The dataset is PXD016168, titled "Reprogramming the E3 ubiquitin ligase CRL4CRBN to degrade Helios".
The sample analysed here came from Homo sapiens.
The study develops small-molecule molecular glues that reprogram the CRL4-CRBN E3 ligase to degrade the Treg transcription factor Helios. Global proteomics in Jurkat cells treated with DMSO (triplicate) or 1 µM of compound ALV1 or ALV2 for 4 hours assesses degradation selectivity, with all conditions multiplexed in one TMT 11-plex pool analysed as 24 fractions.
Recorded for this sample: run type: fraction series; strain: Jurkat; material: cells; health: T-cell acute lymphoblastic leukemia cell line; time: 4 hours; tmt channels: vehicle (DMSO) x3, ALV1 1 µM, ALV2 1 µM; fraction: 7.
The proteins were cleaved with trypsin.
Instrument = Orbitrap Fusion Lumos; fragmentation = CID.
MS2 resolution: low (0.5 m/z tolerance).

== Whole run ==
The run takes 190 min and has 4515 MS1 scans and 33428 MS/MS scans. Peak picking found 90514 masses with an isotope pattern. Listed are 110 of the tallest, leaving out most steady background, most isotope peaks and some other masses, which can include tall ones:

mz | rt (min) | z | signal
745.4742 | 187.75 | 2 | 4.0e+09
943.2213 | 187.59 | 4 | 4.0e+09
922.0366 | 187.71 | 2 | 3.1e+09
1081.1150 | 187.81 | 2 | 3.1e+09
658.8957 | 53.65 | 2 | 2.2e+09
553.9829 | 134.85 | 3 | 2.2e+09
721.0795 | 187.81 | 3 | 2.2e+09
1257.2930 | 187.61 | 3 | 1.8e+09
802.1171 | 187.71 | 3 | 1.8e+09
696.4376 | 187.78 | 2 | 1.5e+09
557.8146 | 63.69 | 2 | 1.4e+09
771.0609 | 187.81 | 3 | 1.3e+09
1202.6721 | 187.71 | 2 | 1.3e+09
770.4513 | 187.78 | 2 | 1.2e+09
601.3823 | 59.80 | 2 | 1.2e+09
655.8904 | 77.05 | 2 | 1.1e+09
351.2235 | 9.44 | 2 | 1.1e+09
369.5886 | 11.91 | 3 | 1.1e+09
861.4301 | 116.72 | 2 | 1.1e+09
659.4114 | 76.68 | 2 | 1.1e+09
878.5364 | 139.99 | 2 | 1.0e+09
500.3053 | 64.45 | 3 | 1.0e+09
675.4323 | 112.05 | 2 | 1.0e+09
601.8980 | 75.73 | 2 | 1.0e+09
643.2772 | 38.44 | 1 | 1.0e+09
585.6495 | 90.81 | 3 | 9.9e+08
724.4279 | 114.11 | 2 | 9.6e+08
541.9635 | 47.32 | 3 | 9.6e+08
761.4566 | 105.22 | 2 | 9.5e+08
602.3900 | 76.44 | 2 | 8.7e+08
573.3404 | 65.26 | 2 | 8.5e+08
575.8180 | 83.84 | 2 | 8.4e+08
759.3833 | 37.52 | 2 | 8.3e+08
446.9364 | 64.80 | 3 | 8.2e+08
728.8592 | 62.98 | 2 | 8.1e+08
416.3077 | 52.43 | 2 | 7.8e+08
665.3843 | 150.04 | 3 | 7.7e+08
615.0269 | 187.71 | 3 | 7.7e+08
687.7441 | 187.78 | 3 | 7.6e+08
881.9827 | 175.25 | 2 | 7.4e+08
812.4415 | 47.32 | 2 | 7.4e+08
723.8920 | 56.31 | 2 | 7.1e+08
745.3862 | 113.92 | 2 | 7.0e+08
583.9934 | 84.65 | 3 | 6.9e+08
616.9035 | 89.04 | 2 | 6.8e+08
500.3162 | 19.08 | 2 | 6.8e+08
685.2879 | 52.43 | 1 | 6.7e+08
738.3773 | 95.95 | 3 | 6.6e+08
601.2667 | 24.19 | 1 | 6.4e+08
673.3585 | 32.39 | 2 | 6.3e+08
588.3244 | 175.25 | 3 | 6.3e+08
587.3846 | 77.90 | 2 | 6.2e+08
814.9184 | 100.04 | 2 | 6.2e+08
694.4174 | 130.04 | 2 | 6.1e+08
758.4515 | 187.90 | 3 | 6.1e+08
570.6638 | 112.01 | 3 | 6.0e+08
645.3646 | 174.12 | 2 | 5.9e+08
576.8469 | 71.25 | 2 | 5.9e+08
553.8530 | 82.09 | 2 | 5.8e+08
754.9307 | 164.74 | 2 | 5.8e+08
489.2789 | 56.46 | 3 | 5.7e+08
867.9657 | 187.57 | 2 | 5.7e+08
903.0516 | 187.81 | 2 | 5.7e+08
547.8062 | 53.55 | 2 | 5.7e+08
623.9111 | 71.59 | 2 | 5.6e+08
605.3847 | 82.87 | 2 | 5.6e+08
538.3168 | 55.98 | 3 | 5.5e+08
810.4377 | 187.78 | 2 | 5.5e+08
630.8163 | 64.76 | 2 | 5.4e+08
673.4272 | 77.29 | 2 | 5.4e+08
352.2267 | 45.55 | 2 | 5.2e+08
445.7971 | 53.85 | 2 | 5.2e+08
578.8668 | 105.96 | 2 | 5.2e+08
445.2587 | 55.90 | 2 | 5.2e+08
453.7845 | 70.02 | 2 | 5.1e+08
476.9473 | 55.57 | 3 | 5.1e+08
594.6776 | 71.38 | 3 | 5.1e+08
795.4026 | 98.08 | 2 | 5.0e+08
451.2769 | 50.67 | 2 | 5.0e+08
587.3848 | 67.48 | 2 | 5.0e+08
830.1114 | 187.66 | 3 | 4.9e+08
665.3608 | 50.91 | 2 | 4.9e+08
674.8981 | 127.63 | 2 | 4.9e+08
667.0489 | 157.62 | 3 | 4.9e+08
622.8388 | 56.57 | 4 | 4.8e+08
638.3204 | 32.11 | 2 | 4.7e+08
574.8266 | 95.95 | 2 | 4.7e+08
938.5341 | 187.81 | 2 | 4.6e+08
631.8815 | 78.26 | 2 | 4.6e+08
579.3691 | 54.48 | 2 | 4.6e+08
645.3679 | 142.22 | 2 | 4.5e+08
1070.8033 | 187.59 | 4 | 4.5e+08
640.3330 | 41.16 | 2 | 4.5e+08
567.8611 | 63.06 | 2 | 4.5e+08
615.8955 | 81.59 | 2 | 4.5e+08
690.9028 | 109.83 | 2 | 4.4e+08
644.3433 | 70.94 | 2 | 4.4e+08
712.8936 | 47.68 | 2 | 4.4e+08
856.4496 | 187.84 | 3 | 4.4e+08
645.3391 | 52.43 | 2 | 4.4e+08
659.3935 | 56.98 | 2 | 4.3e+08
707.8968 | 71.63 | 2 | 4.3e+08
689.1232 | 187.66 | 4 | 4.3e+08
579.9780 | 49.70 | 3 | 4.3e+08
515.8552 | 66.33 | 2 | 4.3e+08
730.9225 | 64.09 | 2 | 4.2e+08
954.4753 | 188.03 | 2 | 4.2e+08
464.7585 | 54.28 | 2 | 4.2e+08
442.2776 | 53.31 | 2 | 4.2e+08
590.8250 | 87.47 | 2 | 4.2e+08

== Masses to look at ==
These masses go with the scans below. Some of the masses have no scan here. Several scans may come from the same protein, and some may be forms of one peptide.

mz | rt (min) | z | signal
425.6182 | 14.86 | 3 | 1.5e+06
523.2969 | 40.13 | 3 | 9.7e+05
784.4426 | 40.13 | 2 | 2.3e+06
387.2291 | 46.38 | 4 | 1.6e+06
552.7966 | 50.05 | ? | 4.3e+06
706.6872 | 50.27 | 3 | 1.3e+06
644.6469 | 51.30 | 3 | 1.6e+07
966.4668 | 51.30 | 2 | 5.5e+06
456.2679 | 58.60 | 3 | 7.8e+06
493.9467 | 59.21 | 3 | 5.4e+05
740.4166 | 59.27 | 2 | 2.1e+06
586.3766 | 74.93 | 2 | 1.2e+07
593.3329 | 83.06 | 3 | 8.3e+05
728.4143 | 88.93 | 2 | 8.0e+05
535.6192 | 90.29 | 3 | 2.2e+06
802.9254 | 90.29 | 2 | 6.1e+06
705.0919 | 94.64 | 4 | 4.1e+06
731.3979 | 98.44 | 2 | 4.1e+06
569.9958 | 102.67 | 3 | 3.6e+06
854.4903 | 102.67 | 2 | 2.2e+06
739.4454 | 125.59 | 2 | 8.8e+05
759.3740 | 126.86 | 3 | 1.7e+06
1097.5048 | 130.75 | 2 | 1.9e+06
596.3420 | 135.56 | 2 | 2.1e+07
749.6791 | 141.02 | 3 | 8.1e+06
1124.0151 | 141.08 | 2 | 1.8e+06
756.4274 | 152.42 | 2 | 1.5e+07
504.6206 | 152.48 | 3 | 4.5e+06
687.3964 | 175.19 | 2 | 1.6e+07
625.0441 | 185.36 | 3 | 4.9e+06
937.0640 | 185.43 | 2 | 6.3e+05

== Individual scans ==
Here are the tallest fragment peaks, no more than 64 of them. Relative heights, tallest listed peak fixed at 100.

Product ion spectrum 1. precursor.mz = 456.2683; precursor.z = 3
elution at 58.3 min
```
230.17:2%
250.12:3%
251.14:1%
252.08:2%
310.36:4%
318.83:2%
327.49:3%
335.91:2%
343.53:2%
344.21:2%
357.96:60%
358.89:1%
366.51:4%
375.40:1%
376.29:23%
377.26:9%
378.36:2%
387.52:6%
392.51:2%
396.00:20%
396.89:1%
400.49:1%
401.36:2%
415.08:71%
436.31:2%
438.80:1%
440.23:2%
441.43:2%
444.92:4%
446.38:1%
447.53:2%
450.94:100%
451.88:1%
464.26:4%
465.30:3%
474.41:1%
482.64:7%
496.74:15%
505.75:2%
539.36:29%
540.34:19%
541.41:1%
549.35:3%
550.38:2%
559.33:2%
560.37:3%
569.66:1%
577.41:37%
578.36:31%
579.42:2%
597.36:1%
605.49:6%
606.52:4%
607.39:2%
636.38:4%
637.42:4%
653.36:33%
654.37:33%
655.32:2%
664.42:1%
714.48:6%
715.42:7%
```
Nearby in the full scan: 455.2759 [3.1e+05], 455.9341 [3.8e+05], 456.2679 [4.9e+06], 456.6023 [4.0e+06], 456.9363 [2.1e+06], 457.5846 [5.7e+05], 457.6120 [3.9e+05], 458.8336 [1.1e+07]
Peptide: (+229.16)-FSIHNYK(+229.16), 99%
From: Protein kinase C eta type (PRKCH, P24723)
Fragment assignments:
415.08 b5^2
357.96 b4^2
577.41 b3
653.36 y3
539.36 y2
376.29 y1
396.00 y4^2
496.74 b6^2
714.48 b4
464.26 b2
636.38 y3-NH3
549.35 a3
559.33 b3-H2O

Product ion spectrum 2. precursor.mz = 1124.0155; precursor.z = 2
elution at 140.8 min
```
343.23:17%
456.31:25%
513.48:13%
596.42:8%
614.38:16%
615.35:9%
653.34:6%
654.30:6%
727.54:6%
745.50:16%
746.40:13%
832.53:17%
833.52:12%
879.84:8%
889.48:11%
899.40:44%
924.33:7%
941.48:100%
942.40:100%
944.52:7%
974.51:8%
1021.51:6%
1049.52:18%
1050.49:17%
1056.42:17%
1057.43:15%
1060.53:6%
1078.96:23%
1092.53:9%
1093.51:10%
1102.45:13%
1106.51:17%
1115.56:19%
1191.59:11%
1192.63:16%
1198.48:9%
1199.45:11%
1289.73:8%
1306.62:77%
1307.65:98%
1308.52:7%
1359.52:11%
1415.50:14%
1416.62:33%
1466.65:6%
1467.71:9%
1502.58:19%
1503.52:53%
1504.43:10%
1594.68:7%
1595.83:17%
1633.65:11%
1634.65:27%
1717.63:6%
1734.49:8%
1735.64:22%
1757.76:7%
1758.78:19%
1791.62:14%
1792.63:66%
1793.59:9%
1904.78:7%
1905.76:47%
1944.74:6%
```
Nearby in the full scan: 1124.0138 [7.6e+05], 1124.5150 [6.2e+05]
Peptide: (+229.16)-LLGTMSGC(+57.02)AADC(+57.02)QYWER, 99%
From: Proteasome subunit beta type-8 (PSMB8, P28062)
Fragment assignments:
941.48 y6
1306.62 b11
456.31 b2
1502.58 y12
1049.52 b8
1056.42 y7
832.53 b6
343.23 b1
745.50 b5
614.38 b4
1415.50 y11
1791.62 y15
513.48 b3
833.52 b6+i
1191.59 b10
1633.65 y13
889.48 b7
1198.48 y9
1092.53 a9
596.42 b4-H2O
1904.78 y16
924.33 y6-NH3
1594.68 b13
1757.76 b14
727.54 b5-H2O
1021.51 a8
653.34 y4
1466.65 b12
1717.63 y14-NH3

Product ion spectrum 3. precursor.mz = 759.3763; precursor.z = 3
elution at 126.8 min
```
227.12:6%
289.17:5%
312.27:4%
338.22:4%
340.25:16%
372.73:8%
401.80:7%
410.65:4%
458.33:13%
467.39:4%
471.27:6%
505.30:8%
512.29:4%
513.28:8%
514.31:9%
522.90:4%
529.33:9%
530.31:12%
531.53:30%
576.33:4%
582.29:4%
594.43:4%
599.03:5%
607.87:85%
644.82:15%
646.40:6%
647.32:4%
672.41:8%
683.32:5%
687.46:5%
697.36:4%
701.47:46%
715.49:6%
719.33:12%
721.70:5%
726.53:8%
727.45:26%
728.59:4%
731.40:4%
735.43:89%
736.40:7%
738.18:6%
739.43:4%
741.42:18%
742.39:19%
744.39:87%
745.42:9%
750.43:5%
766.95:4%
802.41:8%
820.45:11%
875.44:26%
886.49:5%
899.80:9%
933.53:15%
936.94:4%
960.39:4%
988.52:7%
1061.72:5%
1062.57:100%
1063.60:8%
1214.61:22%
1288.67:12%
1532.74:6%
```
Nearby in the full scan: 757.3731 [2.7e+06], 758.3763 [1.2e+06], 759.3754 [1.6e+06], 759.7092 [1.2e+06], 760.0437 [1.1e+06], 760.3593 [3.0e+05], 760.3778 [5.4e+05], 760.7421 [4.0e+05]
Peptide: (+229.16)-DM(+15.99)NLTLEPEIMPAATDNR, 99%
From: Aminoacylase-1 (ACY1, Q03154)
Fragment assignments:
1062.57 b7
744.39 y7
607.87 y11^2
701.47 b10^2
875.44 y8
727.45 y7-NH3
1214.61 y11
644.82 b9^2
933.53 b6
1288.67 b9
719.33 b4
820.45 b5
745.42 y7+i
672.41 y12^2
1063.60 b7+i
505.30 y4
802.41 b5-H2O
372.73 y7^2
988.52 y9
1532.74 b11
886.49 b14^2
289.17 y2
766.95 b11^2
728.59 y7-NH3+i
576.33 y5
936.94 b15^2

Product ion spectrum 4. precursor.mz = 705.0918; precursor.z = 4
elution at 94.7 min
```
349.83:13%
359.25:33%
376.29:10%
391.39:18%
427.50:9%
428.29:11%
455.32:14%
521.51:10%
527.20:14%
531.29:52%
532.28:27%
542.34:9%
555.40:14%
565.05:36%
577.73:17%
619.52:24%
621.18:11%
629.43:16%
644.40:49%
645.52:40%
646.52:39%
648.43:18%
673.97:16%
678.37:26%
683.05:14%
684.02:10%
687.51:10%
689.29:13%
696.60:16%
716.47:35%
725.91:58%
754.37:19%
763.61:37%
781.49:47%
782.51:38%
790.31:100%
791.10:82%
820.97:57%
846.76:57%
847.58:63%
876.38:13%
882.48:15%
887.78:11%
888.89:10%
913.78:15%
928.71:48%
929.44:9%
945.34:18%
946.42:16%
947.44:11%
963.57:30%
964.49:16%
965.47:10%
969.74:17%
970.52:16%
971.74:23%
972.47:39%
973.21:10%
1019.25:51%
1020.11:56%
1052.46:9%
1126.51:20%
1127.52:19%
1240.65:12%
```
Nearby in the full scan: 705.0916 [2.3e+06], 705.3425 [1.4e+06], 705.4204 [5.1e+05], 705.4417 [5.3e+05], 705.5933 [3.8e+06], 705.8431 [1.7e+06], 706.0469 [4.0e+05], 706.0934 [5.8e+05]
Peptide: (+229.16)-PQSSSC(+57.02)SYIC(+57.02)QHC(+57.02)LVHLGDIAR, 99%
From: Nonsense-mediated mRNA decay factor SMG7 (SMG7, Q92540)
Fragment assignments:
790.31 y13^2
846.76 y14^2
531.29 y5
1019.25 b15^2
644.40 y6
781.49 y7
565.05 y14^3
716.47 b5
359.25 y3
963.57 b7
971.74 y16^2
1126.51 b8
391.39 y7^2
969.74 b14^2
629.43 b4
964.49 b7+i
455.32 b2
876.38 b6
542.34 b3

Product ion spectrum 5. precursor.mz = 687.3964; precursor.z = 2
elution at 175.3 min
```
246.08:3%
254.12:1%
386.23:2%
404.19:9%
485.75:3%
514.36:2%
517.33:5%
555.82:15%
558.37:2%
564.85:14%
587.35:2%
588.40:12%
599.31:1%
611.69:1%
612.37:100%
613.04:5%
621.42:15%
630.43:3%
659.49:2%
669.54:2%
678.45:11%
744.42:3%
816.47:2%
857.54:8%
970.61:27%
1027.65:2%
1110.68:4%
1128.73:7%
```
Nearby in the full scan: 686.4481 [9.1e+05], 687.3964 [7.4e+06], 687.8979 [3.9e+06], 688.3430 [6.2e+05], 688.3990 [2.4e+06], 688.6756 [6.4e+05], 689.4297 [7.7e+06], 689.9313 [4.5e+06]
Peptide: (+229.16)-QSLGELIGTLN, 99%
From: Triosephosphate isomerase (TPI1, P60174)
Fragment assignments:
612.37 y6-H2O
970.61 b7
678.45 prec-H2O^2
404.19 y4
857.54 b6
1128.73 b9
517.33 y5
1110.68 b9-H2O
744.42 b5
246.08 y2
630.43 y6
587.35 a4
1027.65 b8
558.37 b3
386.23 y4-H2O
816.47 y8

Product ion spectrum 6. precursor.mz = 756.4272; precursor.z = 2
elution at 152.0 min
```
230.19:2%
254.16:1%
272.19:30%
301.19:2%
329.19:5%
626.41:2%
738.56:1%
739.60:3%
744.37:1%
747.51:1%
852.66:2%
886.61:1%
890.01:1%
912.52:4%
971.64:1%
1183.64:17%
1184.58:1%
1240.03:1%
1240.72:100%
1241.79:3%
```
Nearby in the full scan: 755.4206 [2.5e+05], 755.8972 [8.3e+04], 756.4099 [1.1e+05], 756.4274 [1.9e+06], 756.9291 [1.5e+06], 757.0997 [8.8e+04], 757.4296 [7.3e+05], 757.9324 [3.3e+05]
Peptide: (+229.16)-VPAELIC(+57.02)LDPR, 99%
From: WD repeat-containing protein 46 (WDR46, O15213)
Fragment assignments:
1240.72 b9
272.19 y2
1183.64 y10
329.19 b1
1241.79 b9+i
739.60 b5
852.66 b6
301.19 a1
626.41 b4
1184.58 y10+i
254.16 y2-H2O

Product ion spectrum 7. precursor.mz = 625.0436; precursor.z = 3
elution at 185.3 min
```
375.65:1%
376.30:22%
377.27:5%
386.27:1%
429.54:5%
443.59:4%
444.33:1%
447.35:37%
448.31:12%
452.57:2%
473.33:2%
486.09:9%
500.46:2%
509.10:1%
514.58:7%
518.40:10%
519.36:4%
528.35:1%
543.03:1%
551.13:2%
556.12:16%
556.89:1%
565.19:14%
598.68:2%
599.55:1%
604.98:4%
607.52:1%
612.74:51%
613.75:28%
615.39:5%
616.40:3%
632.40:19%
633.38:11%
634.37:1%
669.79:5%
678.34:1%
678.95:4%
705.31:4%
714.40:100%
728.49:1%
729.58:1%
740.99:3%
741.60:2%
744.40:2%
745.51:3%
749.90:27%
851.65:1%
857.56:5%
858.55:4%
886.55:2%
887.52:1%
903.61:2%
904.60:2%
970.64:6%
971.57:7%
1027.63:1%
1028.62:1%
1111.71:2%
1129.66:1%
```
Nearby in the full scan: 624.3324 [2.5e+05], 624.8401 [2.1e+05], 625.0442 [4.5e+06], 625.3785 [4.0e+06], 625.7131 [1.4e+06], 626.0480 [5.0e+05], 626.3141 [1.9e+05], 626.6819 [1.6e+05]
Relative to scan 5, the neutral mass is about 499.33 Da heavier. Shared peaks include scan 5's b6, b7 and b8. Shifted by that mass: scan 5's y2 to 745.51 (y5 here), y4 to 903.61 (y7 here).
Peptide: (+229.16)-QSLGELIGTLNAAK(+229.16), 99%
From: Triosephosphate isomerase (TPI1, P60174)
Fragment assignments:
714.40 b12^2
612.74 b10-H2O^2
447.35 y2
376.30 y1
632.40 y4
556.12 b9-H2O^2
565.19 b9^2 or y9^2
448.31 y2+i
518.40 y3
486.09 b7^2
514.58 b8^2
970.64 b7
857.56 b6
377.27 y1+i
519.36 y3+i
745.51 y5
886.55 y7-NH3
903.61 y7
887.52 y7-NH3+i
1027.63 b8

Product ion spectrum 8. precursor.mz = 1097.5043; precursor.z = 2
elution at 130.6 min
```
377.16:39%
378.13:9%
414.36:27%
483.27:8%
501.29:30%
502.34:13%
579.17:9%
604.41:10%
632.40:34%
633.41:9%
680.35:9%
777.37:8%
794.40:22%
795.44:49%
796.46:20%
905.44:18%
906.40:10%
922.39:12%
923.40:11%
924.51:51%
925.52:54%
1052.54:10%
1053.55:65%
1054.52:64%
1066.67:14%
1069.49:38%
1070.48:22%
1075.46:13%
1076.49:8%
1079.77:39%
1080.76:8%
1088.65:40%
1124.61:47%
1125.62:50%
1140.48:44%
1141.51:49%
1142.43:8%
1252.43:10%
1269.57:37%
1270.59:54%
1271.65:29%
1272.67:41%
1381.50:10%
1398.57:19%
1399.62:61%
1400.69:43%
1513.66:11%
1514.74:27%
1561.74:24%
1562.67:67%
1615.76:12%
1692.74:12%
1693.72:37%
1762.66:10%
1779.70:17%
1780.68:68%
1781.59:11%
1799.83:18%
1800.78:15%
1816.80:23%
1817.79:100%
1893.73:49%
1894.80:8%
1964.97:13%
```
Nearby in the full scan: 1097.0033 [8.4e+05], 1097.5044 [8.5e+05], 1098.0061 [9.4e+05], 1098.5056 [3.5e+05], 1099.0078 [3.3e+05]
Peptide: (+229.16)-ALSMYEEAFQNTSDSDR picked at isotope +1, 95%
From: Nuclear pore complex protein Nup98-Nup96 (NUP98, P52948)
Fragment assignments:
1053.55 b7
1399.62 b10
924.51 b6
795.44 b5
1124.61 b8
1140.48 y10
1400.69 b10+i
377.16 y3
1069.49 y9
1269.57 y11
632.40 b4
501.29 b3
1271.65 b9
414.36 b2
1561.74 y13
1816.80 b14
1070.48 y9+i
794.40 y7
796.46 b5+i
1398.57 y12
905.44 y8-NH3
1799.83 b14-NH3
1779.70 y15
1800.78 b14-NH3+i
502.34 b3+i
1692.74 y14
922.39 y8
1513.66 b11
1052.54 y9-NH3
1762.66 y15-NH3
604.41 a4
633.41 b4+i
680.35 y6
378.13 y3+i
579.17 y5
777.37 y7-NH3 or b5-H2O
483.27 b3-H2O

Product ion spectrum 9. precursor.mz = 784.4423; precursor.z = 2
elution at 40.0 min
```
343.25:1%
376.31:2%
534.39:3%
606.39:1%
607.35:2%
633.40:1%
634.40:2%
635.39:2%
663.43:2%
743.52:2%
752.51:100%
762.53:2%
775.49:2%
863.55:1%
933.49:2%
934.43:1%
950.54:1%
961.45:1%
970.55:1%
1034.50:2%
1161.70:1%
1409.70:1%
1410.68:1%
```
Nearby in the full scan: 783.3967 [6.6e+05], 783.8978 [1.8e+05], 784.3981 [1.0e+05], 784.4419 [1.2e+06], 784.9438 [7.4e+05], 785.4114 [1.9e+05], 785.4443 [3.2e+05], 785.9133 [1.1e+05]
Peptide: (+229.16)-LM(+15.99)QSTVESAK(+229.16), 90%
From: C-1-tetrahydrofolate synthase, cytoplasmic (MTHFD1, P11586)
Fragment assignments:
534.39 y3
775.49 prec-H2O^2
1034.50 b7
663.43 y4
376.31 y1
343.25 b1

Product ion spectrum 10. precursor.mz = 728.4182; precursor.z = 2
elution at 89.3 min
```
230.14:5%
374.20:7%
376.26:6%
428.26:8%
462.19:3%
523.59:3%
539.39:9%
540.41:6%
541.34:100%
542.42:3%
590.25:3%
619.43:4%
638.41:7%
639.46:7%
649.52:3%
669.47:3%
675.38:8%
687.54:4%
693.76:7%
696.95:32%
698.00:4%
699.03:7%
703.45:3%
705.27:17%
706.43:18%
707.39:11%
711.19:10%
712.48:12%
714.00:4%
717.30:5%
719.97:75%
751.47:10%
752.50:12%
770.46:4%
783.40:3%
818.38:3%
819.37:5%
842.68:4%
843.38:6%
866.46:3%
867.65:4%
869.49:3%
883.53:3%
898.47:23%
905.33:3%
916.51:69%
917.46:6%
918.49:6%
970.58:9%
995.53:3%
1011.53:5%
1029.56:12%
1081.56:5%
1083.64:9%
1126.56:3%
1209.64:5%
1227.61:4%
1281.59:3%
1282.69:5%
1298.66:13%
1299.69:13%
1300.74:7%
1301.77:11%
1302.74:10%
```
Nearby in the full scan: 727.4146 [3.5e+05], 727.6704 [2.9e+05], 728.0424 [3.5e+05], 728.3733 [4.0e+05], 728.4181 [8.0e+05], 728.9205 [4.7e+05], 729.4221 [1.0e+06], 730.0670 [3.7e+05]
Peptide: (+229.16)-TMQDIVYK(+229.16), 99%
From: Polycomb group RING finger protein 3 (PCGF3, Q3KNV8)
Fragment assignments:
705.27 b4
751.47 y4
539.39 y2
638.41 y3
376.26 y1
866.46 y5
590.25 b3
818.38 b5
462.19 b2

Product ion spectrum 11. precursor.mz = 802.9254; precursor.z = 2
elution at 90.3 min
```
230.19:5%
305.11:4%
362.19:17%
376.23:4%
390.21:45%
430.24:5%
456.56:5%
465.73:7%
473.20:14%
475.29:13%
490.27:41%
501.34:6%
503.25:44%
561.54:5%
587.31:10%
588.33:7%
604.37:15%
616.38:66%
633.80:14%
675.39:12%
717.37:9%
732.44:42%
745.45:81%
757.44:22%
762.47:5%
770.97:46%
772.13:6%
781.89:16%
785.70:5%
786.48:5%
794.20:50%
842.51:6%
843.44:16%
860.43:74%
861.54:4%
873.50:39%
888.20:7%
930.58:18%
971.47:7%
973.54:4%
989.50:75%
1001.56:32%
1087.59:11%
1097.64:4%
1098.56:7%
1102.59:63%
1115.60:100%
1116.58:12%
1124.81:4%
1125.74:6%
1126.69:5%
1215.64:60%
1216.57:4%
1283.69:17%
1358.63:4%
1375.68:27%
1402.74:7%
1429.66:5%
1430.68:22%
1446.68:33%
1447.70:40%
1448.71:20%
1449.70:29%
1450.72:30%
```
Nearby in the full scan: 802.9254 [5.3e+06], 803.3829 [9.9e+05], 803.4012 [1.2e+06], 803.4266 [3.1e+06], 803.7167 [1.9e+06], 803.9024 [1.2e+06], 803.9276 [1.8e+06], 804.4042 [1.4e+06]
Peptide: (+229.16)-C(+57.02)LLEQGANPAFR, 99%
From: CAP-Gly domain-containing linker protein 4 (CLIP4, Q8N3C7)
Fragment assignments:
1115.60 b8
745.45 b4
989.50 y9
860.43 y8
616.38 b3
1102.59 y10
1215.64 y11
794.20 prec-H2O^2
390.21 b1
503.25 b2
732.44 y7
490.27 y4
873.50 b5
1001.56 b7
1430.68 b11
930.58 b6
362.19 a1
1283.69 b10
843.44 y8-NH3
604.37 y5
473.20 y4-NH3
475.29 a2
675.39 y6
1116.58 b8+i
1087.59 a8
587.31 y5-NH3
717.37 a4
1098.56 b8-NH3
971.47 y9-H2O
1402.74 a11
842.51 y8-H2O
305.11 y2-NH3
1097.64 b8-H2O
973.54 a7
1216.57 y11+i
376.23 y3-NH3
861.54 y8+i

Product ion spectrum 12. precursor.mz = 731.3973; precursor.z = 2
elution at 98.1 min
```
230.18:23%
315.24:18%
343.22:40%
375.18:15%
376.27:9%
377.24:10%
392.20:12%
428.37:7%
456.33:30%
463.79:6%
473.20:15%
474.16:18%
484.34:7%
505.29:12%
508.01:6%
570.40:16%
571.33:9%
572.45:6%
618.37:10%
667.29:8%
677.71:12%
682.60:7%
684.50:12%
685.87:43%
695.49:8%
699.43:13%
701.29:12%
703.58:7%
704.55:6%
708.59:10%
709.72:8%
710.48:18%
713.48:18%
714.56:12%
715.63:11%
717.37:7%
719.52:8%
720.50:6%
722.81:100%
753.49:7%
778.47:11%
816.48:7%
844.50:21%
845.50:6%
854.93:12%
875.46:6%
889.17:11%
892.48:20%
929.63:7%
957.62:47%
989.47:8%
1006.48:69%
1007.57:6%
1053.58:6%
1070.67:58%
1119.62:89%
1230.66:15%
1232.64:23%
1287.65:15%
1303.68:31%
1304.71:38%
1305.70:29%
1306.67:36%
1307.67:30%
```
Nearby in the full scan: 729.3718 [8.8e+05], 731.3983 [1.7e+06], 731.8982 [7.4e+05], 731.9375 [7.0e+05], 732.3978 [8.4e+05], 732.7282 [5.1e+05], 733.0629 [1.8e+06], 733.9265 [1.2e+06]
Peptide: (+229.16)-LINNC(+57.02)LIC(+57.02)GR, 99%
From: Activating signal cointegrator 1 (TRIP4, Q15650)
Fragment assignments:
722.81 prec-H2O^2
1119.62 y9
1006.48 y8
1070.67 b7
957.62 b6
343.22 b1
456.33 b2
844.50 b5
892.48 y7
315.24 a1
570.40 b3
1230.66 b8
375.18 y3-NH3
1287.65 b9
684.50 b4
505.29 y4
392.20 y3
778.47 y6
618.37 y5
989.47 y8-NH3
667.29 b4-NH3
929.63 a6
816.48 a5
428.37 a2
845.50 b5+i
1053.58 b7-NH3
1007.57 y8+i
875.46 y7-NH3

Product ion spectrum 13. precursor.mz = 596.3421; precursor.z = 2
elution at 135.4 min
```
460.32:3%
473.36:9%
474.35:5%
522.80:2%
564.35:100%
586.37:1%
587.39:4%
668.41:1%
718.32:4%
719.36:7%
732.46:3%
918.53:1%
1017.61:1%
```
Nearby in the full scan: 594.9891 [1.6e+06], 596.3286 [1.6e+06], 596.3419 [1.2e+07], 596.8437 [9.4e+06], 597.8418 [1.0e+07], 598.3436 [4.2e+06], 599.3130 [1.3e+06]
Peptide: (+229.16)-LM(+15.99)LEWVR, 90%
From: Protein SAAL1 (SAAL1, Q96ER3)
Fragment assignments:
473.36 b2-NH3
587.39 prec-H2O^2
460.32 y3
732.46 b4
1017.61 b6
918.53 b5

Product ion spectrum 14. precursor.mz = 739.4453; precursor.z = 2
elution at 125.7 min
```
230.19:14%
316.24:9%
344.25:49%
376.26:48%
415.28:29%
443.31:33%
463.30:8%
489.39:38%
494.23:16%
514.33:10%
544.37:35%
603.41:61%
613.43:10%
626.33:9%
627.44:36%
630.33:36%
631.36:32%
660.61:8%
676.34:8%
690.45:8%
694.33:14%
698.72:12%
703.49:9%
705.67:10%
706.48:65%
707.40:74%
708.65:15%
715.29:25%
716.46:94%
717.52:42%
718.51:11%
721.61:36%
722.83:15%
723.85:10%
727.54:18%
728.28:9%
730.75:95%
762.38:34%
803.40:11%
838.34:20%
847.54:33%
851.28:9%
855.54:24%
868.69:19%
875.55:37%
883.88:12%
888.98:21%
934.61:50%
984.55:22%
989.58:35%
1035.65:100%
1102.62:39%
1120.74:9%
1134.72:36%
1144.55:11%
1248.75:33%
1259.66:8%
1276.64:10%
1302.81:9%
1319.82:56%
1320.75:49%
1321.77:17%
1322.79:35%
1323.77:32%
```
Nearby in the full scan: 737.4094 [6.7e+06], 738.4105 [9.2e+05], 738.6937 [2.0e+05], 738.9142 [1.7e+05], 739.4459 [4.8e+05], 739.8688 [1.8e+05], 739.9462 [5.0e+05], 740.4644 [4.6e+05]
Peptide: (+229.16)-NVTSMINLK(+229.16), 99%
From: Selenocysteine insertion sequence-binding protein 2 (SECISBP2, Q96T21)
Fragment assignments:
1035.65 y7
730.75 prec-H2O^2
716.46 y4
603.41 y3
934.61 y6
344.25 b1
376.26 y1
717.52 y4+i
1102.62 b8
489.39 y2
875.55 b6
1134.72 y8
989.58 b7
544.37 b3
762.38 b5
443.31 b2
847.54 y5
415.28 a2
613.43 b4-H2O
316.24 a1

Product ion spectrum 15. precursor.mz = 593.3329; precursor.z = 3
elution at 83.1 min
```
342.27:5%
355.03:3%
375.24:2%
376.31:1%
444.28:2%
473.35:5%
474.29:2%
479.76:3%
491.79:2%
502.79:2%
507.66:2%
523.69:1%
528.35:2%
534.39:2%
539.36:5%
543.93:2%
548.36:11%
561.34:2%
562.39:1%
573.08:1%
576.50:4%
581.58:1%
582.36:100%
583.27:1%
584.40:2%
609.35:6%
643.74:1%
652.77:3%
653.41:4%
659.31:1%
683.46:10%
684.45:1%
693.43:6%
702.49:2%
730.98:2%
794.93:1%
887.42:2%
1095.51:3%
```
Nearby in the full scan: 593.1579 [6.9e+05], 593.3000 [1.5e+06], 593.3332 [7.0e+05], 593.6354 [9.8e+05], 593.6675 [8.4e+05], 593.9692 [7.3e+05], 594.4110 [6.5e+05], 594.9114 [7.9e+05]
Peptide: M(+15.99)HGGGPTVTAGLPLPK(+229.16), 60%
From: C-1-tetrahydrofolate synthase, cytoplasmic (MTHFD1, P11586), if the peptide is right
Fragment assignments:
548.36 b12^2
683.46 y4
473.35 y2
539.36 b12-H2O^2
1095.51 b12
474.29 y2+i
684.45 y4+i

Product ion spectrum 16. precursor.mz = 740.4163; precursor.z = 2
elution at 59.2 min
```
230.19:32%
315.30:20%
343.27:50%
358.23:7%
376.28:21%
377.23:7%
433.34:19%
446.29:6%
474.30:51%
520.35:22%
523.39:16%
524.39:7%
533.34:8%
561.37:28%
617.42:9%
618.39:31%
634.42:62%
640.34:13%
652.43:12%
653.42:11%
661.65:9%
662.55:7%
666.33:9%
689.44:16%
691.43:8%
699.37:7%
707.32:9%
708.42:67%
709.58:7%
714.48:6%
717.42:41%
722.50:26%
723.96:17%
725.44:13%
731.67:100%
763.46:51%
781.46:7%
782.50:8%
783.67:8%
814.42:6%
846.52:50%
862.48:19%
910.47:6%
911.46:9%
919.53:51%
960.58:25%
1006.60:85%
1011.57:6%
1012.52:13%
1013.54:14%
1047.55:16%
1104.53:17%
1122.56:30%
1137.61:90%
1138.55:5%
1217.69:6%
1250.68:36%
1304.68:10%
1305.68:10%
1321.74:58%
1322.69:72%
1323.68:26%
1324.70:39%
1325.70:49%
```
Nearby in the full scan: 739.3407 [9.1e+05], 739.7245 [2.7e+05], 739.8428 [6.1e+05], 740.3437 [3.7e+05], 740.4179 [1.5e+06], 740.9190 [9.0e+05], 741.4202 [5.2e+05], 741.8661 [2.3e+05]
Peptide: (+229.16)-LMSGVENSGK(+229.16), 99%
From: Activating signal cointegrator 1 (TRIP4, Q15650)
Fragment assignments:
731.67 prec-H2O^2
1137.61 y9
1006.60 y8
634.42 y4
919.53 y7
474.30 b2
763.46 y5
846.52 b6
343.27 b1
717.42 b5
618.39 b4
561.37 b3
960.58 b7
520.35 y3
376.28 y1
315.30 a1
433.34 y2
862.48 y6
1104.53 b9
1047.55 b8
689.44 a5
617.42 y4-NH3
533.34 a3
699.37 b5-H2O
377.23 y1+i
358.23 y1-H2O
446.29 a2
1138.55 y9+i

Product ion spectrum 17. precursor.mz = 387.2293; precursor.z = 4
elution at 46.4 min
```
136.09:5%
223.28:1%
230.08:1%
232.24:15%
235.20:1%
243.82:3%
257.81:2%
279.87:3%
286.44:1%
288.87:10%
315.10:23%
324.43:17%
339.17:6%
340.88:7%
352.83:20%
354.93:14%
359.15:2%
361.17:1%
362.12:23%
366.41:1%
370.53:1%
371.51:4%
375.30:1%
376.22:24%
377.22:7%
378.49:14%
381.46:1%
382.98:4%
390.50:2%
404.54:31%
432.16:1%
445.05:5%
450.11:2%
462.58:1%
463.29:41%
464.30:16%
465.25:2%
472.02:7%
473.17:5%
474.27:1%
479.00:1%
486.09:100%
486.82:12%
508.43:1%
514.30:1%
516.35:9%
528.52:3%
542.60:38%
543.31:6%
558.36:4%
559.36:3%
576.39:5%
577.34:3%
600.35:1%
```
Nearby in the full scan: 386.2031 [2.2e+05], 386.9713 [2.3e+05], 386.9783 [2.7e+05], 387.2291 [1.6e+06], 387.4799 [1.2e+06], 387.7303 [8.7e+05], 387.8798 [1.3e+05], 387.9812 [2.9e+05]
Peptide: (+229.16)-FHGHVYLSK(+229.16), 99%
From: Nonsense-mediated mRNA decay factor SMG7 (SMG7, Q92540)
Fragment assignments:
486.09 b6^2
463.29 y2
542.60 b7^2
404.54 b5^2
376.22 y1
324.43 b6^3
464.30 y2+i
232.24 y2^2
354.93 b4^2
288.87 y3^2
543.31 a3
576.39 y3
136.09 imm(Y)
558.36 y3-H2O

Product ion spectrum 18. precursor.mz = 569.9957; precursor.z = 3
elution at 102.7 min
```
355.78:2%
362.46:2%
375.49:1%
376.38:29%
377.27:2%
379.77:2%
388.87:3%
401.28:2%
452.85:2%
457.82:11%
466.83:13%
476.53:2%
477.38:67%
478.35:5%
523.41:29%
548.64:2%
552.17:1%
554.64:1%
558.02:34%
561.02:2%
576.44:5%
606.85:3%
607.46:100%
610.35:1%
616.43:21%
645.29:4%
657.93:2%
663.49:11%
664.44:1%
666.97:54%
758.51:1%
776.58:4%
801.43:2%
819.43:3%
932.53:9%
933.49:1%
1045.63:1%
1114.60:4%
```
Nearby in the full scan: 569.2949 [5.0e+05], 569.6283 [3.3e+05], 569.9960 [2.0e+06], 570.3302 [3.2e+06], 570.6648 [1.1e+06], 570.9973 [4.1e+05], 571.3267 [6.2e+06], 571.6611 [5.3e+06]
Peptide: (+229.16)-DVQC(+57.02)SIISVTK(+229.16), 99%
From: S-adenosylmethionine decarboxylase proenzyme (AMD1, P17707)
Fragment assignments:
607.46 b9-H2O^2
477.38 y2
666.97 b10^2
558.02 b8-H2O^2
523.41 b7^2
376.38 y1
616.43 b9^2
466.83 b6^2
457.82 b6-H2O^2
663.49 y4
932.53 b6
576.44 y3
478.35 y2+i
776.58 y5
1114.60 b8-H2O
388.87 y5^2
819.43 b5
377.27 y1+i
657.93 b10-H2O^2
1045.63 b7
933.49 b6+i
664.44 y4+i

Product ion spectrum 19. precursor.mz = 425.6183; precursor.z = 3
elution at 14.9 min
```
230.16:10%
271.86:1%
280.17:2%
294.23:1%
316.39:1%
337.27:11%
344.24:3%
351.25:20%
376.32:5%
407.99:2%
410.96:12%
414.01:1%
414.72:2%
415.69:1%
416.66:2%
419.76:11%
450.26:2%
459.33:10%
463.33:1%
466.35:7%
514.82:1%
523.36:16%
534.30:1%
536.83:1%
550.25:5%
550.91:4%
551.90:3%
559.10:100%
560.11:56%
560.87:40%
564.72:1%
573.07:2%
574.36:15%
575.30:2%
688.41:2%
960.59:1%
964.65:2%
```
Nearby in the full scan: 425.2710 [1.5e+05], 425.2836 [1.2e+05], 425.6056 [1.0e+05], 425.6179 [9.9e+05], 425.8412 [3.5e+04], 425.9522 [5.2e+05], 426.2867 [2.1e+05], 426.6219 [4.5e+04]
Peptide: (+229.16)-VMLARVK(+229.16), 50%
From: Protein kinase C eta type (PRKCH, P24723), if the peptide is right
Fragment assignments:
419.76 prec-H2O^3
376.32 y1
450.26 b6^2

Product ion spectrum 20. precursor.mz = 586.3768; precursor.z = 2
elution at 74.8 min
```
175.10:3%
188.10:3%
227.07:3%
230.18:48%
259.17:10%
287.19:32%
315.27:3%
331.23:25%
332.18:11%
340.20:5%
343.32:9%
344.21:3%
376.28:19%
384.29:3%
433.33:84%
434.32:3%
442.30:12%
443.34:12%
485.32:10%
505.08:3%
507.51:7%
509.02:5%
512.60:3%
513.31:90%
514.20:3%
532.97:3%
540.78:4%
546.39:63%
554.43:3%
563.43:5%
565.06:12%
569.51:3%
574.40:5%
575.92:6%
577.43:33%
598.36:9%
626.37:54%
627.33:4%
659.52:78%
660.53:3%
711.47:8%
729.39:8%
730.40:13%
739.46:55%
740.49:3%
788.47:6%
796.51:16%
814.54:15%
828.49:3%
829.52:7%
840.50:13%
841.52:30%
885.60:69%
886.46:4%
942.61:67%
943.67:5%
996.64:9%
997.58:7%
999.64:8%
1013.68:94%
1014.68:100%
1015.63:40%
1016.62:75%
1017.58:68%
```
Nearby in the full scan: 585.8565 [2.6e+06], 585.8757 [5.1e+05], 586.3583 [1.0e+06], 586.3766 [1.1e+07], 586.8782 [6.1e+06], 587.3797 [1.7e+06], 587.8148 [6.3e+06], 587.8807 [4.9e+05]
Peptide: (+229.16)-GPELLGK(+229.16), 99%
From: a variant or close relative of REST corepressor 1 (RCOR1, Q9UKL0)
Fragment assignments:
513.31 b3
433.33 y2
659.52 y4
885.60 y6
546.39 y3
739.46 b5
626.37 b4
577.43 prec-H2O^2
287.19 b1
376.28 y1
796.51 b6
443.34 y6^2
485.32 a3
259.17 a1
598.36 a4
711.47 a5
788.47 y5
627.33 b4+i
886.46 y6+i
740.49 b5+i
660.53 y4+i
384.29 b2
514.20 b3+i
434.32 y2+i

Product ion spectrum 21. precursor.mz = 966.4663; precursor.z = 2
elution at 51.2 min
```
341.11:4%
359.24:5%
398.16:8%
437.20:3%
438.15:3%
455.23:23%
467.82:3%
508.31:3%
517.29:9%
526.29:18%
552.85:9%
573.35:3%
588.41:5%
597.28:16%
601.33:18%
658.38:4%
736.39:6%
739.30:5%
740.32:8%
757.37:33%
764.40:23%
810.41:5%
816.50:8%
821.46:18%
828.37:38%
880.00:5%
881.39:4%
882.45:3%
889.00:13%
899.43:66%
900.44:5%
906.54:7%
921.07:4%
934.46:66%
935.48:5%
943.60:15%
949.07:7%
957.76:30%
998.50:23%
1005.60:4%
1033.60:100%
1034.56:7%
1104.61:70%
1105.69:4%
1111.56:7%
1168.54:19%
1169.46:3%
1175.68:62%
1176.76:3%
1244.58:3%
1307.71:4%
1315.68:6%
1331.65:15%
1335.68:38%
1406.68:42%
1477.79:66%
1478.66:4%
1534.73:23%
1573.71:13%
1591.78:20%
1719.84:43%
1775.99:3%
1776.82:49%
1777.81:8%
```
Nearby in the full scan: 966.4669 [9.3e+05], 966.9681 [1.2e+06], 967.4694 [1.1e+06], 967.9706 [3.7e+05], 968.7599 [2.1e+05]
Peptide: (+229.16)-EGGQYGLVAAC(+57.02)AAGGQGH, 99%
From: Trifunctional enzyme subunit beta, mitochondrial (HADHB, P55084)
Fragment assignments:
1033.60 b8
1104.61 b9
1477.79 b13
899.43 y10
934.46 b7
1175.68 b10
1776.82 b17
1719.84 b16
1406.68 b12
828.37 y9
1335.68 b11
757.37 y8
957.76 prec-H2O^2
1534.73 b14
998.50 y11
455.23 y5 or b3-H2O
764.40 b5
1591.78 b15
1168.54 y13
821.46 b6
601.33 b4
526.29 y6
597.28 y7
1331.65 y14
1573.71 y17
1777.81 b17+i
740.32 y8-NH3
1034.56 b8+i
1111.56 y12
906.54 a7
736.39 a5
359.24 b1
935.48 b7+i
739.30 y8-H2O
810.41 y9-H2O
900.44 y10+i
1005.60 a8
1307.71 a11
881.39 y10-H2O
1105.69 b9+i
1478.66 b13+i
341.11 y3
437.20 y5-H2O
573.35 a4
1176.76 b10+i
508.31 y6-H2O
1169.46 y13+i

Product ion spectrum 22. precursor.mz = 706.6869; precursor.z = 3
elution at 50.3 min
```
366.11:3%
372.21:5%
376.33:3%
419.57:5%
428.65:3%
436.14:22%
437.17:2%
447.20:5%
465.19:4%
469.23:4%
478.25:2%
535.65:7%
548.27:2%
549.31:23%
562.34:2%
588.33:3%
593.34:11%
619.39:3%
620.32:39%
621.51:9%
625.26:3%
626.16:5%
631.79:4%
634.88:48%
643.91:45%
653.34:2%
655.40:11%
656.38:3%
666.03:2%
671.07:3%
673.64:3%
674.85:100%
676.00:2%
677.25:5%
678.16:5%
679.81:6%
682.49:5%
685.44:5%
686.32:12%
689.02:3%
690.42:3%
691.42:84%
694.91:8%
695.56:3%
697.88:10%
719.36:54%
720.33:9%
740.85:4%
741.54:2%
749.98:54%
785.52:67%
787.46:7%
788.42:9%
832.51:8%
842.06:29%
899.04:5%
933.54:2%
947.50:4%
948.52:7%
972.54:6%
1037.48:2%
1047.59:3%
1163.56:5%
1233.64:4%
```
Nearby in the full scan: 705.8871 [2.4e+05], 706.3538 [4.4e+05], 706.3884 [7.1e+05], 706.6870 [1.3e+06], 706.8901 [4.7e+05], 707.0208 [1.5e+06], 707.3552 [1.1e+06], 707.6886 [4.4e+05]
Peptide: (+229.16)-HSNSNSVDDTIVALNM(+15.99)R, 99%
From: Nuclear pore complex protein Nup98-Nup96 (NUP98, P52948)
Fragment assignments:
674.85 y12^2
691.42 b11-H2O^2
785.52 b13^2
749.98 b12^2
719.36 y6
634.88 b10-H2O^2
643.91 b10^2
620.32 y5
842.06 b14^2
549.31 y4
436.14 y3
655.40 b4
593.34 b9^2
621.51 y5+i
720.33 y6+i
832.51 y7
972.54 b16^2
899.04 b15^2
1163.56 y10
631.79 y11^2
656.38 b4+i
437.17 y3+i
933.54 y8
478.25 b7^2

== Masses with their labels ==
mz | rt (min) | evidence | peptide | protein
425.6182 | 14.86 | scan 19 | (+229.16)-VMLARVK(+229.16) (uncertain) | PRKCH, if the peptide is right
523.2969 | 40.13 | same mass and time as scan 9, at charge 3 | (+229.16)-LM(+15.99)QSTVESAK(+229.16) | MTHFD1
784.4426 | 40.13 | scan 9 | (+229.16)-LM(+15.99)QSTVESAK(+229.16) | MTHFD1
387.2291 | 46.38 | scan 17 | (+229.16)-FHGHVYLSK(+229.16) | SMG7
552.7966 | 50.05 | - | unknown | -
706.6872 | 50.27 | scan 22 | (+229.16)-HSNSNSVDDTIVALNM(+15.99)R | NUP98
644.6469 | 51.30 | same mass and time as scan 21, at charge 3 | (+229.16)-EGGQYGLVAAC(+57.02)AAGGQGH | HADHB
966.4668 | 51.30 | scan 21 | (+229.16)-EGGQYGLVAAC(+57.02)AAGGQGH | HADHB
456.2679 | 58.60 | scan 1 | (+229.16)-FSIHNYK(+229.16) | PRKCH
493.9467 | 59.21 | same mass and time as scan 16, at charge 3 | (+229.16)-LMSGVENSGK(+229.16) | TRIP4
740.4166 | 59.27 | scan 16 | (+229.16)-LMSGVENSGK(+229.16) | TRIP4
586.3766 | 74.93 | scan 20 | (+229.16)-GPELLGK(+229.16) | a variant or close relative of RCOR1
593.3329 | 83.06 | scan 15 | M(+15.99)HGGGPTVTAGLPLPK(+229.16) (uncertain) | MTHFD1, if the peptide is right
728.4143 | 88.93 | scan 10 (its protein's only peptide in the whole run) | (+229.16)-TMQDIVYK(+229.16) | PCGF3 (rests on one peptide)
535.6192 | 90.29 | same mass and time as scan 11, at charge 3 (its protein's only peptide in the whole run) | (+229.16)-C(+57.02)LLEQGANPAFR | CLIP4 (rests on one peptide)
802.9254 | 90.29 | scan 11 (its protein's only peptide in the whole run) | (+229.16)-C(+57.02)LLEQGANPAFR | CLIP4 (rests on one peptide)
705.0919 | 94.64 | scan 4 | (+229.16)-PQSSSC(+57.02)SYIC(+57.02)QHC(+57.02)LVHLGDIAR | SMG7
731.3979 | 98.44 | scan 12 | (+229.16)-LINNC(+57.02)LIC(+57.02)GR | TRIP4
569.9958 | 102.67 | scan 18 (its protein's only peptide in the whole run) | (+229.16)-DVQC(+57.02)SIISVTK(+229.16) | AMD1 (rests on one peptide)
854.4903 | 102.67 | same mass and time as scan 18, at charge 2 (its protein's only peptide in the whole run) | (+229.16)-DVQC(+57.02)SIISVTK(+229.16) | AMD1 (rests on one peptide)
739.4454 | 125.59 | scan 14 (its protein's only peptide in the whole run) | (+229.16)-NVTSMINLK(+229.16) | SECISBP2 (rests on one peptide)
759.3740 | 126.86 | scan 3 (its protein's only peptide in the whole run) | (+229.16)-DM(+15.99)NLTLEPEIMPAATDNR | ACY1 (rests on one peptide)
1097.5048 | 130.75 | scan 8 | (+229.16)-ALSMYEEAFQNTSDSDR picked at isotope +1 | NUP98
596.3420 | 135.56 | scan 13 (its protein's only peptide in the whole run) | (+229.16)-LM(+15.99)LEWVR | SAAL1 (rests on one peptide)
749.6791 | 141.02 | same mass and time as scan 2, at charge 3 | (+229.16)-LLGTMSGC(+57.02)AADC(+57.02)QYWER | PSMB8
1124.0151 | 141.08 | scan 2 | (+229.16)-LLGTMSGC(+57.02)AADC(+57.02)QYWER | PSMB8
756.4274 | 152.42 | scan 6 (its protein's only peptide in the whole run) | (+229.16)-VPAELIC(+57.02)LDPR | WDR46 (rests on one peptide)
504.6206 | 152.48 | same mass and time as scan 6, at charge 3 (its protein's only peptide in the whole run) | (+229.16)-VPAELIC(+57.02)LDPR | WDR46 (rests on one peptide)
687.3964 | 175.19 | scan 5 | (+229.16)-QSLGELIGTLN | TPI1
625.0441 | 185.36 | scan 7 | (+229.16)-QSLGELIGTLNAAK(+229.16) | TPI1
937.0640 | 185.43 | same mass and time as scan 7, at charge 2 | (+229.16)-QSLGELIGTLNAAK(+229.16) | TPI1

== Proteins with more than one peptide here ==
- Scans 4 and 17: 2 peptides of Nonsense-mediated mRNA decay factor SMG7 (SMG7, Q92540). These scans cover residues 142-163 and 256-264 of its 1137 residues.
- Scans 5 and 7: 2 peptides of Triosephosphate isomerase (TPI1, P60174). These scans cover residues 20-33 of its 249 residues.
- Scans 8 and 22: 2 peptides of Nuclear pore complex protein Nup98-Nup96 (NUP98, P52948). These scans cover residues 678-694 and 1445-1461 of its 1817 residues.
- Scans 12 and 16: 2 peptides of Activating signal cointegrator 1 (TRIP4, Q15650). These scans cover residues 180-189 and 230-239 of its 581 residues.